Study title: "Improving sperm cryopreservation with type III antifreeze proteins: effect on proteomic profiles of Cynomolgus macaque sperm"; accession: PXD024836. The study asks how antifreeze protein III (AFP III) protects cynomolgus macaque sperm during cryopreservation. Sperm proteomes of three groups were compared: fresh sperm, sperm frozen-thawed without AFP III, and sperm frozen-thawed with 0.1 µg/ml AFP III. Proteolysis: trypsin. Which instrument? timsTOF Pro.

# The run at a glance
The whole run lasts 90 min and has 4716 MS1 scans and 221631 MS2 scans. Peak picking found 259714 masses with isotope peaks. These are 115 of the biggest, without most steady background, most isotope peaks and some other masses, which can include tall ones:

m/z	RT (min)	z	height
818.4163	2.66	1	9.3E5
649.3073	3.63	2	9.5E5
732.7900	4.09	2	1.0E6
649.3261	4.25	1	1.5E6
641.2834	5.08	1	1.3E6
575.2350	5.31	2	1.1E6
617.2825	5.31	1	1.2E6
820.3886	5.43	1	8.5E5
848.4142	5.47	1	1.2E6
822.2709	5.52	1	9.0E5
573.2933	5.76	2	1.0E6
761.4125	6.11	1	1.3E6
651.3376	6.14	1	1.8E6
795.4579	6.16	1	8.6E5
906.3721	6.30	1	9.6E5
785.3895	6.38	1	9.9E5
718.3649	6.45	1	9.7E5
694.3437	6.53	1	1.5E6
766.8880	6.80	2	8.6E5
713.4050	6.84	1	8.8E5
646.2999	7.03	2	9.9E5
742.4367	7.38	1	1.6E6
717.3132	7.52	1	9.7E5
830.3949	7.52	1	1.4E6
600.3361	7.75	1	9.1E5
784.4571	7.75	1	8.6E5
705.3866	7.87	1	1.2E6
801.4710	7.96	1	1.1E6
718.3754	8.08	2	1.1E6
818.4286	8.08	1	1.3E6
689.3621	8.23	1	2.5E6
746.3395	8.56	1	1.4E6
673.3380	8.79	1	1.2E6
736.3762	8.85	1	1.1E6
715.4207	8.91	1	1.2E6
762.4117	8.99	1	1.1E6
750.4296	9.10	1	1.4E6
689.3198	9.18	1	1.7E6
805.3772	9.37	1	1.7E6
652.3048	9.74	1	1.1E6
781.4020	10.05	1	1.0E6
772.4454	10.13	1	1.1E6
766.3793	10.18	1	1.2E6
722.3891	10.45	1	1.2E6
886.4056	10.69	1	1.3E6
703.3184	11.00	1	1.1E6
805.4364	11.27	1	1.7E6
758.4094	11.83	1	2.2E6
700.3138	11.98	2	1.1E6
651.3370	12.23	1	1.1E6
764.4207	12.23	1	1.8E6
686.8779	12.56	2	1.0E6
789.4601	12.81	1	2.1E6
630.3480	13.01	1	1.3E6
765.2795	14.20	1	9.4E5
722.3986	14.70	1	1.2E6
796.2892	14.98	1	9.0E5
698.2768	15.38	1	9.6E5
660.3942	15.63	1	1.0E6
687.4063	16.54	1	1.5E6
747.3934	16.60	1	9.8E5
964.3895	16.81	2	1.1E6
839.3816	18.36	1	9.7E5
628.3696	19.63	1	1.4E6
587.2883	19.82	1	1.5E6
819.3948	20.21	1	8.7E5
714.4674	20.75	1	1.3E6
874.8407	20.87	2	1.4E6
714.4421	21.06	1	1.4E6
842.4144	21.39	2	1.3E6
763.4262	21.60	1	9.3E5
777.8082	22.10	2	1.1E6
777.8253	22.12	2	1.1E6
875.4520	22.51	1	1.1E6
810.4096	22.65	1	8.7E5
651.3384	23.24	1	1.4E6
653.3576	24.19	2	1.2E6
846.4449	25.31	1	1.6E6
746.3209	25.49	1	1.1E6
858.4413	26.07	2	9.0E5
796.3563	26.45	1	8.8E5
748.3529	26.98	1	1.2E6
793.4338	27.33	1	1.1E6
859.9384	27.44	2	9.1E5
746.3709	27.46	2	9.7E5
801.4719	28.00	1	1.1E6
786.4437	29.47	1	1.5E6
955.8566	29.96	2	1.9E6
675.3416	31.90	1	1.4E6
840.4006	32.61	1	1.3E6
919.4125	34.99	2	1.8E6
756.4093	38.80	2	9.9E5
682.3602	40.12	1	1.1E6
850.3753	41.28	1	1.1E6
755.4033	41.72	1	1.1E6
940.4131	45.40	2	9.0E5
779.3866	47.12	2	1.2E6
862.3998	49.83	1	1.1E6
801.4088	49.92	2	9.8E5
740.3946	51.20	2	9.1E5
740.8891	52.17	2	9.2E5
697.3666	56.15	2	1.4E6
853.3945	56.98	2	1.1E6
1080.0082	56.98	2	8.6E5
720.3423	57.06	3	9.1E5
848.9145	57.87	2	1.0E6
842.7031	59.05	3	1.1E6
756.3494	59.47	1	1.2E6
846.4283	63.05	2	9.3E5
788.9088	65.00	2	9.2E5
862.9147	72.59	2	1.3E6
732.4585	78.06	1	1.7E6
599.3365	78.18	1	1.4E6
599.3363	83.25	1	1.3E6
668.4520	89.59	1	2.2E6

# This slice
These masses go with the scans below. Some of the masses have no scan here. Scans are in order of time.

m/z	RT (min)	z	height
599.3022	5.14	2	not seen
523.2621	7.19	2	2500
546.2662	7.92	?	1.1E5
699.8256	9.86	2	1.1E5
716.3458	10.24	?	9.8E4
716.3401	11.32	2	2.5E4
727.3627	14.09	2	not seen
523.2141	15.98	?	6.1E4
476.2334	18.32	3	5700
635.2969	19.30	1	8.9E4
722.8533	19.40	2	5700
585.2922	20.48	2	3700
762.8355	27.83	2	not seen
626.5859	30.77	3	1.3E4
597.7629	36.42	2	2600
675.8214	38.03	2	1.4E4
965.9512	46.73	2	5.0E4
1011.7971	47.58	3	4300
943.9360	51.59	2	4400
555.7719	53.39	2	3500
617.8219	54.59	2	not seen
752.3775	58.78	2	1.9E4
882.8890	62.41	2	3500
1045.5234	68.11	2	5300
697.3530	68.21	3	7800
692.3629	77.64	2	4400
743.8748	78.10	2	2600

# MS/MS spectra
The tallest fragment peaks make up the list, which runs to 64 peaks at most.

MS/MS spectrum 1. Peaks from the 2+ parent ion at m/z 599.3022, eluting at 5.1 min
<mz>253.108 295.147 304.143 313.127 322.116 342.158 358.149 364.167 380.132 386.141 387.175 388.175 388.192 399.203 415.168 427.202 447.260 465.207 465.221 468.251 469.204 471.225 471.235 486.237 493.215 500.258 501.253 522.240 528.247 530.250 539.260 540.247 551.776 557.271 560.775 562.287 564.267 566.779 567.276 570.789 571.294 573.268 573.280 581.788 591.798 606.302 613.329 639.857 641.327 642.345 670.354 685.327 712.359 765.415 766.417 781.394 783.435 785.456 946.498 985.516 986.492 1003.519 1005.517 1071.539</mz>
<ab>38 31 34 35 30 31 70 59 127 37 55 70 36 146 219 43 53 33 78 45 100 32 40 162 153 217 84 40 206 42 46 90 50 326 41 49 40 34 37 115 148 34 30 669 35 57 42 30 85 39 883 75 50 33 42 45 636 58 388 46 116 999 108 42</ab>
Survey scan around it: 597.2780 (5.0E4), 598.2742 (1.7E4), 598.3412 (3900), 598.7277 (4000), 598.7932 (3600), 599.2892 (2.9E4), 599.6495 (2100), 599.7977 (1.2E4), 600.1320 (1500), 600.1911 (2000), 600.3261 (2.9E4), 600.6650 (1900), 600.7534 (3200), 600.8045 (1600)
Peak labels: y3 = 399.203 | y4 = 486.237 | y5 = 557.271 | y6 = 670.354 | y7 = 783.435 | y8 = 946.498 | y9 = 1003.519 | y10++ = 570.789 | b4 = 415.168 | b5 = 528.247 | b6 = 641.327 | b7 = 712.359 | y2-NH3 = 295.147 | y4-NH3 = 469.204 | y5-H2O = 539.260 | y5-NH3 = 540.247 | y7-NH3 = 766.417 | y9-H2O = 985.516 | y9-NH3 = 986.492 | b8-H2O = 781.394 | a4 = 387.175 | a5 = 500.258 | internal HGY = 358.149 | internal HGYI = 471.225 | y10++ 13C = 571.294
ID: GHGYILASSHR [99%]

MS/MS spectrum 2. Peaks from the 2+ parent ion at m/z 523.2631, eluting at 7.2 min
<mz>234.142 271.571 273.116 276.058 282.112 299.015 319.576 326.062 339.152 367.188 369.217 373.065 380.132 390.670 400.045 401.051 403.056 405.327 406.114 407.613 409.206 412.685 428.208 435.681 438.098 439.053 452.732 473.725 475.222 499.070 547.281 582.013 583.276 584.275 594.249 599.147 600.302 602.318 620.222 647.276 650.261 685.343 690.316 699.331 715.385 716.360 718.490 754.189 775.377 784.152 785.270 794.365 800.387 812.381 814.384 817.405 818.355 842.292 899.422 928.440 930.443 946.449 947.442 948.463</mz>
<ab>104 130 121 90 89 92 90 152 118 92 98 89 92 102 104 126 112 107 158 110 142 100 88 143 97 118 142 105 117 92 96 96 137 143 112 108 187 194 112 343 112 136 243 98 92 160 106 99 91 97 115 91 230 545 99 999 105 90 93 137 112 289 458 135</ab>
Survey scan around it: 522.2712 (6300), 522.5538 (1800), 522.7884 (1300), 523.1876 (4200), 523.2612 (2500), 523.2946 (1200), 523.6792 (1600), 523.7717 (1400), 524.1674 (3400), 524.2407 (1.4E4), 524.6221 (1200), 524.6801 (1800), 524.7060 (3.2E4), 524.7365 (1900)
Peak labels: y2 = 234.142 | y5 = 602.318 | y6 = 716.360 | y7 = 817.405 | y7++ = 409.206 | y8 = 946.449 | y8++ = 473.725 | b5 = 600.302 | b7 = 812.381 | y4-H2O = 428.208 | y6-NH3 = 699.331 | y7-NH3 = 800.387 | y8-H2O = 928.440 | b5-NH3 = 583.276 | b7-H2O = 794.365
ID: VETNRPDSK [99%]

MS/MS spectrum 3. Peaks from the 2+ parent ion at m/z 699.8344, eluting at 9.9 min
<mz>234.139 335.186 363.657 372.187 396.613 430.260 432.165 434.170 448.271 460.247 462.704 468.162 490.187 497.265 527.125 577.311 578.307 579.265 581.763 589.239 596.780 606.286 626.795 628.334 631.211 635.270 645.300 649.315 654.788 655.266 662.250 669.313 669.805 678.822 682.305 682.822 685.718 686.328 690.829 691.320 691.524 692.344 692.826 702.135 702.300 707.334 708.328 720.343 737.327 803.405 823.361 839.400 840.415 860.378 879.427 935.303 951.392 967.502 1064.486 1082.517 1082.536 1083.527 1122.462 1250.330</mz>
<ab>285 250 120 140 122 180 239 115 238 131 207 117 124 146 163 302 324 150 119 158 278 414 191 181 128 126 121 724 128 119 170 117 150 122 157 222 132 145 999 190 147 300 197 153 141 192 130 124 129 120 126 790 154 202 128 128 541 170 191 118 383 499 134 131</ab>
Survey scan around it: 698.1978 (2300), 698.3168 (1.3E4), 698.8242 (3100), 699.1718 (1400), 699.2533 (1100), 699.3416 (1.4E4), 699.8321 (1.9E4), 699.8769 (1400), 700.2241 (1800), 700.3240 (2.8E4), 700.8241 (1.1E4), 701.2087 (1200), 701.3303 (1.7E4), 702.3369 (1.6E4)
Peak labels: y2 = 234.139 | y3 = 335.186 | y4 = 448.271 | y5 = 577.311 | y6 = 692.344 | y7 = 839.400 | y8 = 967.502 | y9 = 1082.536 | y11++ = 649.315 | b4 = 432.165 | b6 = 707.334 | b8 = 951.392 | b9 = 1064.486 | b11++ = 626.795 | y4-H2O = 430.260 | y10-H2O++ = 596.780 | precursor-H2O++ = 690.829 | precursor-NH3++ = 691.320 | internal QDK = 372.187
ID: TSQDKFDEITSK [99%]

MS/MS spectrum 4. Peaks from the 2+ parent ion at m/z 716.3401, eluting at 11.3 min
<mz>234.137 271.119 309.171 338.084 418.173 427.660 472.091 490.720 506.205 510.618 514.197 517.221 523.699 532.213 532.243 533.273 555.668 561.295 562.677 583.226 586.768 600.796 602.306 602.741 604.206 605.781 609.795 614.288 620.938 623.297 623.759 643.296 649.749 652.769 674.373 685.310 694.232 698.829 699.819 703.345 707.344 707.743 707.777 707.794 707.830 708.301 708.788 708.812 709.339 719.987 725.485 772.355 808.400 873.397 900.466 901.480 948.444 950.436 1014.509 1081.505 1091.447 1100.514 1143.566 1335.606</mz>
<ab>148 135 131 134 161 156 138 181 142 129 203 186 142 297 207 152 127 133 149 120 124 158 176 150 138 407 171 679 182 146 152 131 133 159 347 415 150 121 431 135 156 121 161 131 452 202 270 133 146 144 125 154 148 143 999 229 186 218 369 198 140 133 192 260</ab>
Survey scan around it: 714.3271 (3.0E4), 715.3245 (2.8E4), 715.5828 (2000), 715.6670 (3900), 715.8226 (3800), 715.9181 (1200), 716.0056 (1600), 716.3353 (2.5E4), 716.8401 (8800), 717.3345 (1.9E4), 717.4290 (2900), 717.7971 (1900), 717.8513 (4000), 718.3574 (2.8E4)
Peak labels: y5 = 561.295 | y6 = 674.373 | y8 = 900.466 | y9 = 1014.509 | y10 = 1143.566 | b3 = 418.173 | b4 = 532.213 | y11-H2O++ = 643.296 | b2-H2O = 271.119 | b4-H2O = 514.197 | precursor-H2O++ = 707.344 | precursor-NH3++ = 707.830
ID: KC[Carbamidomethyl]ENPELSGLER [90%]

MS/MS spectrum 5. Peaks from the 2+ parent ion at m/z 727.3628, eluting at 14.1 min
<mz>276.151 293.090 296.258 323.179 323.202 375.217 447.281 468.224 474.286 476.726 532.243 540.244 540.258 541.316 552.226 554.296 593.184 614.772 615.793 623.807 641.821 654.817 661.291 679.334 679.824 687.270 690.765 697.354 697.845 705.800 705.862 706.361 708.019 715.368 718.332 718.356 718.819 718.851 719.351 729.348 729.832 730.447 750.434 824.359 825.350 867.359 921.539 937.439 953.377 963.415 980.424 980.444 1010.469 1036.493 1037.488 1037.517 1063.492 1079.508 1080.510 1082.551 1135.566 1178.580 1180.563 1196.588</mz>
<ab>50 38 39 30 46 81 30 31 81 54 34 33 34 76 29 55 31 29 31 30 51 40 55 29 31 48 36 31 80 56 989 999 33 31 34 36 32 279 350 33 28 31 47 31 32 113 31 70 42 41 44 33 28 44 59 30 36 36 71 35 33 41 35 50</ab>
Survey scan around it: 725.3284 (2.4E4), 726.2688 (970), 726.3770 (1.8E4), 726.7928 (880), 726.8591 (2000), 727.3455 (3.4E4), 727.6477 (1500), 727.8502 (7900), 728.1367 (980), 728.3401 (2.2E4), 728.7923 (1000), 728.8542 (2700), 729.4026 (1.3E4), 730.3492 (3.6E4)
Peak labels: y2 = 276.151 | y3 = 375.217 | y4 = 474.286 | y6 = 750.434 | y7 = 921.539 | y9 = 1196.588 | b6 = 867.359 | b7 = 980.444 | b8 = 1079.508 | b8++ = 540.258 | b9 = 1178.580 | b5-NH3 = 687.270 | b7-NH3 = 963.415 | precursor-H2O++ = 718.356 | precursor-NH3++ = 718.851 | precursor-NH3++ 13C = 719.351
ID: KEDC[Carbamidomethyl]K[Carbamyl]YIVVEK [85%]

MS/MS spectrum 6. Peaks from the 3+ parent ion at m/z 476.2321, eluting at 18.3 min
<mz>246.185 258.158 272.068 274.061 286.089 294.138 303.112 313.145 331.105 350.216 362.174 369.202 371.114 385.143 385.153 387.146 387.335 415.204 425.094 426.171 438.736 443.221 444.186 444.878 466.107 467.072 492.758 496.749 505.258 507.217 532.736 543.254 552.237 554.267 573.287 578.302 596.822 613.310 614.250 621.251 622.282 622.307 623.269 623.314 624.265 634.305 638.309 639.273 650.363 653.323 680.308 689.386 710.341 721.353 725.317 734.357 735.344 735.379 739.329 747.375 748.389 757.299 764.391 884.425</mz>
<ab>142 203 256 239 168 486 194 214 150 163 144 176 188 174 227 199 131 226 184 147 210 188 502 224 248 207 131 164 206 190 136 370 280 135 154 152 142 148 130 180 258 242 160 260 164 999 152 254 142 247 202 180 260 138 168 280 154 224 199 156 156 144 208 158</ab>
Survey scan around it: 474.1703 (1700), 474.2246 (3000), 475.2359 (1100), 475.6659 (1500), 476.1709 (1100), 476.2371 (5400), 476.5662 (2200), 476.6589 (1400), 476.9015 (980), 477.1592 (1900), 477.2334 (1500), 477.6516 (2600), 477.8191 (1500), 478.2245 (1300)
Peak labels: y2 = 246.185 | y5 = 505.258 | y6 = 634.305 | y7 = 747.375 | y8 = 884.425 | b3 = 331.105 | b4 = 444.186 | b5 = 543.254 | b6 = 680.308 | b4-H2O = 426.171 | a3 = 303.112 | internal LVH = 350.216
ID: ST[Dehydrated]C[Carbamidomethyl]LVHIEGDSVK [50%]; else S[Dehydrated]TC[Carbamidomethyl]LVHIEGDSVK [35%]

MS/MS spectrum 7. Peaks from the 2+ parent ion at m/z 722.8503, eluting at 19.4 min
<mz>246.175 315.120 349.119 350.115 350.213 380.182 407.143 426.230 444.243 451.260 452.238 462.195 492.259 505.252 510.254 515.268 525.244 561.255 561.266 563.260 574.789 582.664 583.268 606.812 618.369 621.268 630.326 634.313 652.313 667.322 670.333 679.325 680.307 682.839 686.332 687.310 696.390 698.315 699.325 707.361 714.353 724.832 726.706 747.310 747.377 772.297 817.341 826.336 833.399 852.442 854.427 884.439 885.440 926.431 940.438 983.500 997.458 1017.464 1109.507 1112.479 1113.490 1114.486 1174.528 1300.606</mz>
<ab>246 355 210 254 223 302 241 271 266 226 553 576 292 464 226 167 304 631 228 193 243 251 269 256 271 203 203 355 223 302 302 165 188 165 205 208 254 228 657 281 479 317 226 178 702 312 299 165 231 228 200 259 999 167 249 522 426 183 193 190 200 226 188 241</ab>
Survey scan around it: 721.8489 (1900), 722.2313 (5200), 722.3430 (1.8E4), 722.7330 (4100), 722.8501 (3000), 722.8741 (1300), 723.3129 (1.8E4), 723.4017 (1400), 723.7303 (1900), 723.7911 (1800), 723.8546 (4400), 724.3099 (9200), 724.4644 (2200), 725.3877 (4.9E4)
Peak labels: y2 = 246.175 | y5 = 505.252 | y7 = 747.377 | y8 = 884.439 | y9 = 983.500 | y9++ = 492.259 | y12++ = 679.325 | b3 = 349.119 | b4 = 462.195 | b5 = 561.266 | b6 = 698.315 | b8 = 940.438 | b9 = 997.458 | b10 = 1112.479 | y12-H2O++ = 670.333 | b6-H2O = 680.307 | precursor-NH3++ = 714.353 | internal LVH = 350.213 | b10 13C = 1113.490 | b10 13C2 = 1114.486
ID: STC[Carbamidomethyl]LVHIEGDSVK [99%]

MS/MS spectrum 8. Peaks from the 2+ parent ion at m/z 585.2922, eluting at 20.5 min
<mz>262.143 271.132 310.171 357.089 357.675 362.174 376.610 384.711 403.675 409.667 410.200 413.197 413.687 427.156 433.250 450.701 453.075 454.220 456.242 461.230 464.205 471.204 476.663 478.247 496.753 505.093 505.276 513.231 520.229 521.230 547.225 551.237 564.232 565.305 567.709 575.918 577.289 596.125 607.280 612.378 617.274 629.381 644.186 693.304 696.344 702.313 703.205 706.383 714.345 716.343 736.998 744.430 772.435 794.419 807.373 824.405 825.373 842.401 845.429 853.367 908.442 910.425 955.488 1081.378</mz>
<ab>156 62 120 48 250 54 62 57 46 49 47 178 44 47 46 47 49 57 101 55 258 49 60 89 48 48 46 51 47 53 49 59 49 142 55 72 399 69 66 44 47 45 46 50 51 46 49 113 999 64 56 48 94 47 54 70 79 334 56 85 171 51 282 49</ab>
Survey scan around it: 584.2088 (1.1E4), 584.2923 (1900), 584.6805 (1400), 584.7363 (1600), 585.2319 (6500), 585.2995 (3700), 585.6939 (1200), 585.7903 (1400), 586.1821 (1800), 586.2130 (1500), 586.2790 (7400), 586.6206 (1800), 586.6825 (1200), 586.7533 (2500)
Peak labels: y4 = 464.205 | y5 = 577.289 | y6 = 714.345 | y6++ = 357.675 | y7 = 842.401 | y8 = 955.488 | y8++ = 478.247 | b4 = 456.242 | b6 = 706.383 | b8 = 908.442 | y6-H2O = 696.344 | y7-H2O = 824.405 | y7-NH3 = 825.373 | y7-NH3++ = 413.197 | b3-H2O = 310.171
ID: DVLQHLSDSR [99%]

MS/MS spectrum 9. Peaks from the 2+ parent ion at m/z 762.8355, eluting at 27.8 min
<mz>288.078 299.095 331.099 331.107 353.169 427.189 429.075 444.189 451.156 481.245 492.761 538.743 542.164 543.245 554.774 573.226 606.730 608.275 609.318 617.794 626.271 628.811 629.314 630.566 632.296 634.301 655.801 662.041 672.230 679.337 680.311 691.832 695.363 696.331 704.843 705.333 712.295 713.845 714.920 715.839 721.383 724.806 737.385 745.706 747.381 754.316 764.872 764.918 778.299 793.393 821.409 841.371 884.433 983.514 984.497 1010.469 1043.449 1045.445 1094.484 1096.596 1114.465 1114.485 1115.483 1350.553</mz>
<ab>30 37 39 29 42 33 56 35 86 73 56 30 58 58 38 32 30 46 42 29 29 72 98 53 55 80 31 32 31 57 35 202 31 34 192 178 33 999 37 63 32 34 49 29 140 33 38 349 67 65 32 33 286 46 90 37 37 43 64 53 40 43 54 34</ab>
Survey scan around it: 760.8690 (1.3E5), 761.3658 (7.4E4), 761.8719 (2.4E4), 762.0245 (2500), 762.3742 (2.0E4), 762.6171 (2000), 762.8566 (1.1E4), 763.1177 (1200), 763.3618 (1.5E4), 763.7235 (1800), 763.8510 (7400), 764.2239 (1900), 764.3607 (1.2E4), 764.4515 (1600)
Against scan 7, this peptide measures about 79.97 Da heavier. Shared peaks include that scan's y7, y8, y9 and y12++. Moved by the same mass: that scan's b4 to 542.164, b6 to 778.299.
Peak labels: y6 = 634.301 | y7 = 747.381 | y8 = 884.433 | y9 = 983.514 | y10 = 1096.596 | y11++ = 628.811 | y12++ = 679.337 | b3 = 429.075 | b4 = 542.164 | b6 = 778.299 | b3-H3PO4 = 331.107 | b4-H3PO4 = 444.189 | b5-H3PO4 = 543.245 | b6-H3PO4 = 680.311 | b7-H3PO4 = 793.393 | b10-H3PO4 = 1094.484 | precursor-H3PO4++ = 713.845 | precursor-NH3++ = 754.316 | y11++ 13C = 629.314
ID: S[Phospho]TC[Carbamidomethyl]LVHIEGDSVK [98%]

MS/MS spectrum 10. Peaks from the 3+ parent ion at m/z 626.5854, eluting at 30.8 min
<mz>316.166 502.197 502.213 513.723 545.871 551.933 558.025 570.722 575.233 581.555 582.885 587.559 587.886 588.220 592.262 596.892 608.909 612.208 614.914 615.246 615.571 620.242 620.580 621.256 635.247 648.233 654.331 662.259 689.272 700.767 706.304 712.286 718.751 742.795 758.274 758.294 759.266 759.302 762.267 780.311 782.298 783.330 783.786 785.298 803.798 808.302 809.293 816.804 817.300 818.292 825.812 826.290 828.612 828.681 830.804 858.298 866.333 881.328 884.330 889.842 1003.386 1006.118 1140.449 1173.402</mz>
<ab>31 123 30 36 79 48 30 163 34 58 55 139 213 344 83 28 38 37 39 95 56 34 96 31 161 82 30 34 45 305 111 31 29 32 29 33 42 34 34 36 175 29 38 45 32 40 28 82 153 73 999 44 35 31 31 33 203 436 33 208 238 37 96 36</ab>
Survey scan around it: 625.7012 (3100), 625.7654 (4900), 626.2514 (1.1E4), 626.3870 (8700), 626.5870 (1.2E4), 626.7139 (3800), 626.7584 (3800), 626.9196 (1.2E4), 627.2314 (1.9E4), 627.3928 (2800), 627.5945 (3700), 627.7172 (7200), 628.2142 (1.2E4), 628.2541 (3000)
Peak labels: y5 = 592.262 | y6 = 706.304 | y7 = 866.333 | y8 = 1003.386 | y8++ = 502.197 | y9 = 1140.449 | y9++ = 570.722 | y10++ = 635.247 | y12++ = 782.298 | y13++ = 825.812 | y14++ = 889.842 | b11++ = 700.767 | y5-NH3 = 575.233 | y6-NH3 = 689.272 | y13-H2O++ = 816.804 | y13-NH3++ = 817.300 | y14-NH3++ = 881.328 | precursor-H2O+++ = 620.580
ID: VQSYMEHHC[Carbamidomethyl]NNSTDR [99%]

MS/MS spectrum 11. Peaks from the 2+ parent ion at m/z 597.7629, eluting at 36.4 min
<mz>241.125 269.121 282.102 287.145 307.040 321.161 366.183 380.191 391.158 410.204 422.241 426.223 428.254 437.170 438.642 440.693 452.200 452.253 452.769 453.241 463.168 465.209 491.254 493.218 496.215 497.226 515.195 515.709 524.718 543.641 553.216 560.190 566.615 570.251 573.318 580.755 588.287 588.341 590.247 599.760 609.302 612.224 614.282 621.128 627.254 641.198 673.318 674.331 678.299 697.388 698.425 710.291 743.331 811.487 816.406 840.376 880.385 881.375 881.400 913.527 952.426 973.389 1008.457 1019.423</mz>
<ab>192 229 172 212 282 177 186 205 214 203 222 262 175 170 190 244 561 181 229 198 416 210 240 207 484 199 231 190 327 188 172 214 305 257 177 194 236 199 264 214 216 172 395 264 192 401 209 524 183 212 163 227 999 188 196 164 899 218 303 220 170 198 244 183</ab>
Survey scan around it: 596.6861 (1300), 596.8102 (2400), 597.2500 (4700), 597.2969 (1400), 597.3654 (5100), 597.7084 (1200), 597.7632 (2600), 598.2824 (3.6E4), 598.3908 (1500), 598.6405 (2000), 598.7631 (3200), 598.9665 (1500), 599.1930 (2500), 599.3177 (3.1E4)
Peak labels: y4 = 614.282 | y5 = 743.331 | y6 = 880.385 | y6++ = 440.693 | y7 = 1008.457 | b3 = 452.200 | b5 = 710.291 | y2-NH3 = 321.161 | y7-NH3++ = 496.215 | a2 = 287.145
ID: WQHEEFYR [98%]

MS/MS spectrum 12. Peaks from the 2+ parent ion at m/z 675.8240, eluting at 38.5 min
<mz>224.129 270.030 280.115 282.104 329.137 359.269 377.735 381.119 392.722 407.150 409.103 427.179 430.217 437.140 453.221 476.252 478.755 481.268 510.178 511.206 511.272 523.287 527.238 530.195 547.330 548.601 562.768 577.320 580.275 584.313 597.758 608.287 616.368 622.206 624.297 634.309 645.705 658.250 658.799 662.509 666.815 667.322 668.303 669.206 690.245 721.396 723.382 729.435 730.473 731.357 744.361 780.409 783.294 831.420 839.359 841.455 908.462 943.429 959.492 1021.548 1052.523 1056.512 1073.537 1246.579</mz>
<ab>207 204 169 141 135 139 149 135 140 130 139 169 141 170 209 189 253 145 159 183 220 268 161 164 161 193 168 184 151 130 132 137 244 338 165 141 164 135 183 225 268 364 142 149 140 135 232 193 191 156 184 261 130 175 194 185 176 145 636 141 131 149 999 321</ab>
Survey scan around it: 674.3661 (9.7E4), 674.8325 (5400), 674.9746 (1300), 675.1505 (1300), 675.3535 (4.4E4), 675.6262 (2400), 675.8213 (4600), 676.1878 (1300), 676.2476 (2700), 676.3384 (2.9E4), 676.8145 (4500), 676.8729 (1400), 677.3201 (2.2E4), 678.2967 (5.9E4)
Peak labels: y6 = 616.368 | y9 = 959.492 | y10 = 1073.537 | b5 = 622.206 | y10-NH3 = 1056.512 | precursor-H2O++ = 666.815 | precursor-NH3++ = 667.322
ID: NYNDDLAEAVVK [65%]

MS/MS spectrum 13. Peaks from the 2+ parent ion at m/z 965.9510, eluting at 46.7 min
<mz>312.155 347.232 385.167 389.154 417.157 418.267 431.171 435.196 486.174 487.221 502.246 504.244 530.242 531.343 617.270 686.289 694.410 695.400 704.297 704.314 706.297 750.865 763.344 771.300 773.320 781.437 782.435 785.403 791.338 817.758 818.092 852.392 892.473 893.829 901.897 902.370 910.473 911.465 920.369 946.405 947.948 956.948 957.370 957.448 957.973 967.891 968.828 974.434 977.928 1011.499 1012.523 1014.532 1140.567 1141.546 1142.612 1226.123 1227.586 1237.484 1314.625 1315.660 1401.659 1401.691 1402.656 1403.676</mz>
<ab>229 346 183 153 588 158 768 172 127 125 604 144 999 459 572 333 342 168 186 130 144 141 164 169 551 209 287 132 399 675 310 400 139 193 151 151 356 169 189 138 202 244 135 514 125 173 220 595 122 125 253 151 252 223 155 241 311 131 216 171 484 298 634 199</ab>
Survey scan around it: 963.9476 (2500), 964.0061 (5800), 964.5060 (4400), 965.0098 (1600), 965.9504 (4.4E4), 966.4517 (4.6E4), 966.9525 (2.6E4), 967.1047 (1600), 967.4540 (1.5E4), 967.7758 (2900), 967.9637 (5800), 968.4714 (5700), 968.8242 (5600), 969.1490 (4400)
Peak labels: y3 = 347.232 | y4 = 418.267 | y5 = 531.343 | y6 = 694.410 | y7 = 781.437 | y8 = 910.473 | y10 = 1140.567 | y11 = 1227.586 | y12 = 1314.625 | y13 = 1401.659 | y14++ = 750.865 | b4 = 431.171 | b5 = 530.242 | b6 = 617.270 | b7 = 704.314 | b8 = 791.338 | b9 = 920.369 | b12 = 1237.484 | y8-H2O = 892.473 | b7-H2O = 686.289 | b8-H2O = 773.320 | b9-H2O = 902.370 | a5 = 502.246 | precursor-H2O++ = 956.948 | precursor-NH3++ = 957.448 | internal DSDV = 417.157 | y13 13C = 1402.656
ID: LDSDVSSSETESYLASLK [99%]

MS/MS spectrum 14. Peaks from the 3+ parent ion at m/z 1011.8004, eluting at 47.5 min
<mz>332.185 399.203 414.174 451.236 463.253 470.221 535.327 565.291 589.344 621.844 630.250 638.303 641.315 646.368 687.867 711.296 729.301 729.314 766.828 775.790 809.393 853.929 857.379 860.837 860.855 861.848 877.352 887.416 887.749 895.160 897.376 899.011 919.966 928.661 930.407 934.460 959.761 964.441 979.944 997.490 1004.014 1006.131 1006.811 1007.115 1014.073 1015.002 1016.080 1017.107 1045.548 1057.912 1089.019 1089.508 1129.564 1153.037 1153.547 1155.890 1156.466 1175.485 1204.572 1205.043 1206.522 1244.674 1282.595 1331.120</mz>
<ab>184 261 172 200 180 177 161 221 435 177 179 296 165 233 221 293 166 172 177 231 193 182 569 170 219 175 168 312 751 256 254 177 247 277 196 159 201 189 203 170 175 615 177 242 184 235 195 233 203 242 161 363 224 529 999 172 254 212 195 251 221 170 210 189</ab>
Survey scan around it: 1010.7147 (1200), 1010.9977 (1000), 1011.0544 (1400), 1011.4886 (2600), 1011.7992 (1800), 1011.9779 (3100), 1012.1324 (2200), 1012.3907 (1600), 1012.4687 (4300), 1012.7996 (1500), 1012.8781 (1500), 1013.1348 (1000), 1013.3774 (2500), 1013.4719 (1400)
Peak labels: y5 = 589.344 | y6 = 646.368 | y11 = 1129.564 | y11++ = 565.291 | y12++ = 621.844 | y22++ = 1089.019 | y24++ = 1153.037 | y26++ = 1282.595 | y27++ = 1331.120 | b5 = 470.221 | b6 = 630.250 | b7 = 729.314 | b9 = 857.379 | b7-H2O = 711.296 | precursor-NH3+++ = 1006.131 | internal PC[Carbamidomethyl]VG = 414.174 | y24++ 13C = 1153.547
ID: VGDTPC[Carbamidomethyl]VGAGGYADN[Deamidated]DIGAISTTGHGESILK [75%]

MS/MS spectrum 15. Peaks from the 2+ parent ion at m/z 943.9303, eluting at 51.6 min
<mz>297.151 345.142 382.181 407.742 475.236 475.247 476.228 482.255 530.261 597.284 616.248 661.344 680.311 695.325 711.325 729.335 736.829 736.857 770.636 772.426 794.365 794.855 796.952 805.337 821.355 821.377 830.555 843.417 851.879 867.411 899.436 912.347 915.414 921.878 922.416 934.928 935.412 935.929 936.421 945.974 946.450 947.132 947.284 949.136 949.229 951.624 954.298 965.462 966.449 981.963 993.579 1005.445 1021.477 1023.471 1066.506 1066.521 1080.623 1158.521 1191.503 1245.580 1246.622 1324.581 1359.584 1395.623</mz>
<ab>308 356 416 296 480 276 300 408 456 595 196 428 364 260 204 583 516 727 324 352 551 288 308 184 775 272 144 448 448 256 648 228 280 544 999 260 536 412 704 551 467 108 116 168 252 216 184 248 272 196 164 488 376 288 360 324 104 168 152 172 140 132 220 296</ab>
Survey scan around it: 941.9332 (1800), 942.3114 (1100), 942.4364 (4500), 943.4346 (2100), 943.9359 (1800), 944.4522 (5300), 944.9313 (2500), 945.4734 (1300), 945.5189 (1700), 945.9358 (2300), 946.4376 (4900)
Peak labels: y3 = 475.236 | y5 = 661.344 | y6 = 821.377 | y7 = 922.416 | y8 = 1021.477 | y9 = 1158.521 | y10 = 1245.580 | y11++ = 680.311 | y12++ = 736.857 | y13++ = 794.365 | y14++ = 851.879 | b7 = 729.335 | b9 = 965.462 | b10 = 1066.521 | y15-H2O++ = 899.436 | b7-H2O = 711.325 | b13-NH3 = 1395.623 | precursor-H2O++ = 934.928 | precursor-NH3++ = 935.412
ID: ALDDLNSHVTC[Carbamidomethyl]SVYHR [99%]

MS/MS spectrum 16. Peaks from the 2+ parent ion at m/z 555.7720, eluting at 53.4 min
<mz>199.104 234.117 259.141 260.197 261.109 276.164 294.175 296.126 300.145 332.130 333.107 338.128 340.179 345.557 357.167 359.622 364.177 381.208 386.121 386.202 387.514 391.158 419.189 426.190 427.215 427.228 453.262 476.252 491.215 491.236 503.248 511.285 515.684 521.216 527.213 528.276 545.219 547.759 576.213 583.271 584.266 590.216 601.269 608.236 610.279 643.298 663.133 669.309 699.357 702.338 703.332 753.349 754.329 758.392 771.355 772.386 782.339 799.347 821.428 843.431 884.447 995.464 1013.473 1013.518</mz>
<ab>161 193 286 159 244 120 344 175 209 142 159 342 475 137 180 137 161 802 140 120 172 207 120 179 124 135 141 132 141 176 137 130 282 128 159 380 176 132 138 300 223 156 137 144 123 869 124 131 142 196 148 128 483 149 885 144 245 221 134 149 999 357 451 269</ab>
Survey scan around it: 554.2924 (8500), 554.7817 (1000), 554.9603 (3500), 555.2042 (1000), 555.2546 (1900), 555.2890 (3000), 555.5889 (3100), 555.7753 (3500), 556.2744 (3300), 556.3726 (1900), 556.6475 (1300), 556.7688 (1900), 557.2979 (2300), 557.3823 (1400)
Peak labels: y2 = 294.175 | y3 = 381.208 | y4 = 528.276 | y5 = 643.298 | y6 = 771.355 | y7 = 884.447 | y8 = 1013.473 | b3 = 340.179 | b5 = 583.271 | y3-NH3 = 364.177 | y6-H2O = 753.349 | y6-NH3 = 754.329 | y8-H2O = 995.464 | b7-H2O = 799.347 | a2 = 199.104 | internal QDF = 391.158
ID: PELQDFSFK [99%]

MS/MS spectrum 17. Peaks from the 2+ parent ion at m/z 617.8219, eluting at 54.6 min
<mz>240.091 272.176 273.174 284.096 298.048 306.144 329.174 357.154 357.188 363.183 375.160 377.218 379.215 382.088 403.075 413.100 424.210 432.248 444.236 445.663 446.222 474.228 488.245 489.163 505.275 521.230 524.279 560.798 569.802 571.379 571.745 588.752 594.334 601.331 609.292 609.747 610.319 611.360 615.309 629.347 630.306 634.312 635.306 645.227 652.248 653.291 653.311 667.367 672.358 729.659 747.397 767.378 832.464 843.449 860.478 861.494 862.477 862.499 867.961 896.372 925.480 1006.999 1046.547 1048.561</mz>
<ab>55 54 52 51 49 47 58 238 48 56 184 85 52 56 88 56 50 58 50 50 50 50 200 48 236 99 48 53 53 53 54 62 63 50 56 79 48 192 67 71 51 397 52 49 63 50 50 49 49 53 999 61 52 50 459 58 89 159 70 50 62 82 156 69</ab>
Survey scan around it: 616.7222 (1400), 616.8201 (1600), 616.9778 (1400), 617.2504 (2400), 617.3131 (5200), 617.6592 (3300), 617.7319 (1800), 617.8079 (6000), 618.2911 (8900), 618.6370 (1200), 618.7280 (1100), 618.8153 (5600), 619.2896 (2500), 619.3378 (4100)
Peak labels: y3 = 377.218 | y4 = 505.275 | y5 = 634.312 | y6 = 747.397 | y7 = 860.478 | y8 = 1046.547 | b3 = 375.160 | b4 = 488.245 | b5 = 601.331 | y7-NH3 = 843.449 | b3-H2O = 357.154
ID: STWILEQMVK [99%]

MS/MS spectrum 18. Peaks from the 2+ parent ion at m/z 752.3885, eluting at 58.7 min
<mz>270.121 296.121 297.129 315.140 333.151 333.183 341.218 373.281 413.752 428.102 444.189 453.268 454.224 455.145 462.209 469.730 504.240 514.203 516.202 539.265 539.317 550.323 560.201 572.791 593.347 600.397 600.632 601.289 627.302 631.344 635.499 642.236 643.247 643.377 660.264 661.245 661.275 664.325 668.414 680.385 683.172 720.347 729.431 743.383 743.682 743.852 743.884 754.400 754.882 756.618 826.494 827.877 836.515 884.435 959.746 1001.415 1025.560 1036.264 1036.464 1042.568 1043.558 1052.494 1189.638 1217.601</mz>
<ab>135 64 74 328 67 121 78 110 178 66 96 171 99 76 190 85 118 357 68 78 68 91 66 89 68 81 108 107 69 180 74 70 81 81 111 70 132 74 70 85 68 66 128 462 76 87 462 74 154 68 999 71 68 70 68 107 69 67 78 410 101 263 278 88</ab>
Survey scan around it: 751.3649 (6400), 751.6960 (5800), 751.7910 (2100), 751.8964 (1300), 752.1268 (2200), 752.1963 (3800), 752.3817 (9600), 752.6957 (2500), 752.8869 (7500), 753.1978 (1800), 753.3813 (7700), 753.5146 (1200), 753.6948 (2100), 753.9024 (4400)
Peak labels: y3 = 373.281 | y5 = 600.397 | y6 = 729.431 | y7 = 826.494 | y7++ = 413.752 | y9 = 1042.568 | y10 = 1189.638 | b2 = 315.140 | b3 = 462.209 | b2-H2O = 297.129 | b5-H2O = 660.264 | b5-NH3 = 661.245 | precursor-H2O++ = 743.383 | precursor-NH3++ = 743.884 | internal NIL = 341.218 | internal PENI = 454.224
ID: QWFSEPENILIK [90%]

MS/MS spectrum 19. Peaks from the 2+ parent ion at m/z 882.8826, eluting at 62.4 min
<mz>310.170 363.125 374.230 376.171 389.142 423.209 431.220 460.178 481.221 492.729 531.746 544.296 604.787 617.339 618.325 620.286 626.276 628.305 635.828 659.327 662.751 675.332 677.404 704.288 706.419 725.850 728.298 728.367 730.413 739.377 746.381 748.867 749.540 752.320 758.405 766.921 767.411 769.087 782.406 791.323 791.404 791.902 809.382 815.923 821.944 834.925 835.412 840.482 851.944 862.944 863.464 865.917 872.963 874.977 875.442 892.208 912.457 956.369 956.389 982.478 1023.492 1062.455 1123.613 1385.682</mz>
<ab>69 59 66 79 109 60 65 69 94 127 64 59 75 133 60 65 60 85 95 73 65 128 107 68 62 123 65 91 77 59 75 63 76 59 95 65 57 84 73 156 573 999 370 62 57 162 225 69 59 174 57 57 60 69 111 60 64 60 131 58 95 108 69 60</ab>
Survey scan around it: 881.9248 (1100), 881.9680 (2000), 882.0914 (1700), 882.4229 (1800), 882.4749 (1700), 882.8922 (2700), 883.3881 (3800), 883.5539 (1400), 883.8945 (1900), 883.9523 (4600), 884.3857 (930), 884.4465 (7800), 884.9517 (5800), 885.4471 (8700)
Peak labels: no assignments
ID: unknown

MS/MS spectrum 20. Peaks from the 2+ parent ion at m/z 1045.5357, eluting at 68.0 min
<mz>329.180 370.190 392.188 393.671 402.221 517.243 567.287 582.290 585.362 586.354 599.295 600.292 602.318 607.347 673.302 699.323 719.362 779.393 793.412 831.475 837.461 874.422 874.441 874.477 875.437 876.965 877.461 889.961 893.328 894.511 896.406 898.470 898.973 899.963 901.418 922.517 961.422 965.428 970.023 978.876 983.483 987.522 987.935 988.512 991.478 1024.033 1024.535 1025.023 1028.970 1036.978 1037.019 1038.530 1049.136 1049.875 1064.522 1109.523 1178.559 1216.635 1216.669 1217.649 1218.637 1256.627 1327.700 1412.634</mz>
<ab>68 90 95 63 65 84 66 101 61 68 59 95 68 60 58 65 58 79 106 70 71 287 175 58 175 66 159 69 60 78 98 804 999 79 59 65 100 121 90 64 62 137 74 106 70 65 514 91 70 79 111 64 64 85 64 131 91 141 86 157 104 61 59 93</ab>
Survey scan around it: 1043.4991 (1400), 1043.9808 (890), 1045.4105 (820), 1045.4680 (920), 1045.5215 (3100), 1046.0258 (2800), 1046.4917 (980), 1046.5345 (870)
Peak labels: y8 = 874.441 | y9 = 987.522 | y16++ = 898.470 | b10 = 1216.669 | y16-NH3++ = 889.961 | precursor-NH3++ = 1037.019 | y8 13C = 875.437 | y16++ 13C = 898.973
ID: FFPPLQK[Carbamyl]AMLPPNSFQGK [35%]

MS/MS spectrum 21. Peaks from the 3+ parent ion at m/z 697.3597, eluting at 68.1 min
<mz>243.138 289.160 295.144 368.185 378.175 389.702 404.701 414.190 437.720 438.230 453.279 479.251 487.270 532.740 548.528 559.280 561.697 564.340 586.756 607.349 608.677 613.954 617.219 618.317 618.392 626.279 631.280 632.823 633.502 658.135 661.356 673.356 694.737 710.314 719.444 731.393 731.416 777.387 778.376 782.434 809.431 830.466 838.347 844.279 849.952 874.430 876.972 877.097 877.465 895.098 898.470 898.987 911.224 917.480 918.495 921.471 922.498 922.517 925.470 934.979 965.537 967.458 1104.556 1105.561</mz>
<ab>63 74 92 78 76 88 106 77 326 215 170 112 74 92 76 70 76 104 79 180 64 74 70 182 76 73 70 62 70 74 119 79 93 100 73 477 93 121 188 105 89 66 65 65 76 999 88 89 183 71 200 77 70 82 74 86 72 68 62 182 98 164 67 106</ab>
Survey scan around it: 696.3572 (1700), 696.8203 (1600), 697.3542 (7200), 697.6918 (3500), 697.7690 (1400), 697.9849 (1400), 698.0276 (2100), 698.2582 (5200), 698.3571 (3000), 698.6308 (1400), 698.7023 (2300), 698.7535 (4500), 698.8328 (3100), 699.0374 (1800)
Peak labels: y4 = 479.251 | y7 = 777.387 | y8 = 874.430 | y8++ = 437.720 | y15++ = 849.952 | y16++ = 898.470 | b2 = 295.144 | b16-H2O++ = 934.979 | internal K[Carbamyl]AML = 487.270 | internal PPLQK[Carbamyl] = 607.349 | internal PNSFQG = 631.280
ID: FFPPLQK[Carbamyl]AMLPPNSFQGK [30%]

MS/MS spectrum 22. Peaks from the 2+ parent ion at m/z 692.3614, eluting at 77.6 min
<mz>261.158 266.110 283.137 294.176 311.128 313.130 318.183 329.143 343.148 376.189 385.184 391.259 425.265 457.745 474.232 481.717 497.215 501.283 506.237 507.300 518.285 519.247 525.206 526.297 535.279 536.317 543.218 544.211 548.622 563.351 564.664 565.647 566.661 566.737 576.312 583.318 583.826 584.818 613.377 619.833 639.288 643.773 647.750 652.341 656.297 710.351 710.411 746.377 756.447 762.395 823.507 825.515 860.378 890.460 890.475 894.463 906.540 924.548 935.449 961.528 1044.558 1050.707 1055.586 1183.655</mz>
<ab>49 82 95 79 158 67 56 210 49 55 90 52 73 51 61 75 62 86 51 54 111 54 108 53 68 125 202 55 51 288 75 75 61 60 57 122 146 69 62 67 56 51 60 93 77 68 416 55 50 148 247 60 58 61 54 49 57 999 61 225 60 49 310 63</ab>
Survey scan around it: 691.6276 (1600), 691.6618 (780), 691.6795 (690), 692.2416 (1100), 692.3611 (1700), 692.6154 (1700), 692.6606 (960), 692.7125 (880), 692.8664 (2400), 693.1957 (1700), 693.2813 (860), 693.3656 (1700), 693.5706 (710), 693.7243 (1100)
Peak labels: y2 = 294.176 | y5 = 563.351 | y6 = 710.411 | y7 = 823.507 | y8 = 924.548 | y9 = 1055.586 | y10 = 1183.655 | b3 = 329.143 | y8-H2O = 906.540 | y10-H2O++ = 583.318 | y10-NH3++ = 583.826 | b3-H2O = 311.128 | b5-H2O = 543.218 | b5-NH3 = 544.211 | b6-H2O = 656.297 | b8-H2O = 860.378 | internal IF = 261.158 | internal QMTI = 474.232
ID: EAQMTIFGVLFK [99%]

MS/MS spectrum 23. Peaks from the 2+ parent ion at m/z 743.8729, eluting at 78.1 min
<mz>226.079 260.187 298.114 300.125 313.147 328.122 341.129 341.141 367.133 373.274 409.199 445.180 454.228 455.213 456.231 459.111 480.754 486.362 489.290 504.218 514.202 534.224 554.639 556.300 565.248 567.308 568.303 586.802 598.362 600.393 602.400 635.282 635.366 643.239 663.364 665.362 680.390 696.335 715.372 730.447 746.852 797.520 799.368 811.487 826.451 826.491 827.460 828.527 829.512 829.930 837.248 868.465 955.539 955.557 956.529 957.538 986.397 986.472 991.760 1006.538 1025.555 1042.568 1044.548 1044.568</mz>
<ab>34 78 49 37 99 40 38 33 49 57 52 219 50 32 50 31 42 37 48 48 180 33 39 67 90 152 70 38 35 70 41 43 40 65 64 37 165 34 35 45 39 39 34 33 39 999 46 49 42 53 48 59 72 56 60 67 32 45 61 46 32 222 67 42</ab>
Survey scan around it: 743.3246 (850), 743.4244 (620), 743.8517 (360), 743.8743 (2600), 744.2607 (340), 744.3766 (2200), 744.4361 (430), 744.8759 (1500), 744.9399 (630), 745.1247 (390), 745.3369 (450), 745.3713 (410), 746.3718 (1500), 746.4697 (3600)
Compared with scan 18, the neutral mass is about 17.03 Da lighter. Shared peaks include that scan's y3, y5, y7 and y9. Moved by the same mass: that scan's b2 to 298.114, b3 to 445.180.
Peak labels: y3 = 373.274 | y4 = 486.362 | y5 = 600.393 | y7 = 826.491 | y8 = 955.539 | y9 = 1042.568 | b2 = 298.114 | b3 = 445.180 | y9-NH3 = 1025.555 | y10-NH3++ = 586.802 | b4-H2O = 514.202 | b5-H2O = 643.239 | internal PEN = 341.141 | internal PENIL = 567.308 | internal PENILI = 680.390
ID: [Gln->pyro-Glu]-QWFSEPENILIK [99%]

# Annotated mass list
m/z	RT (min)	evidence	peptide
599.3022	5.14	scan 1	GHGYILASSHR
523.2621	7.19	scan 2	VETNRPDSK
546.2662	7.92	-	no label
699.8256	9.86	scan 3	TSQDKFDEITSK
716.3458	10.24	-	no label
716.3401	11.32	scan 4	KC[Carbamidomethyl]ENPELSGLER
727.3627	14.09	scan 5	KEDC[Carbamidomethyl]K[Carbamyl]YIVVEK
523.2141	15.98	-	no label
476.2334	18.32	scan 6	ST[Dehydrated]C[Carbamidomethyl]LVHIEGDSVK (site uncertain)
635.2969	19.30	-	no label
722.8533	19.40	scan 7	STC[Carbamidomethyl]LVHIEGDSVK
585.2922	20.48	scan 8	DVLQHLSDSR
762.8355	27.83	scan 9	S[Phospho]TC[Carbamidomethyl]LVHIEGDSVK
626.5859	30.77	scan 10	VQSYMEHHC[Carbamidomethyl]NNSTDR
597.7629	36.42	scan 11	WQHEEFYR
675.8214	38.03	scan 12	NYNDDLAEAVVK (uncertain)
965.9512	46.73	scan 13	LDSDVSSSETESYLASLK
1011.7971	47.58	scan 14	VGDTPC[Carbamidomethyl]VGAGGYADN[Deamidated]DIGAISTTGHGESILK (uncertain)
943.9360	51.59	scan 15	ALDDLNSHVTC[Carbamidomethyl]SVYHR
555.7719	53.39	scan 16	PELQDFSFK
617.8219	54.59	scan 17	STWILEQMVK
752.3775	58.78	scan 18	QWFSEPENILIK
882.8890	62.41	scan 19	no label
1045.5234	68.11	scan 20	FFPPLQK[Carbamyl]AMLPPNSFQGK (only a guess)
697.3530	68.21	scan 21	FFPPLQK[Carbamyl]AMLPPNSFQGK (only a guess)
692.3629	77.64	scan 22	EAQMTIFGVLFK
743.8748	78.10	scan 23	[Gln->pyro-Glu]-QWFSEPENILIK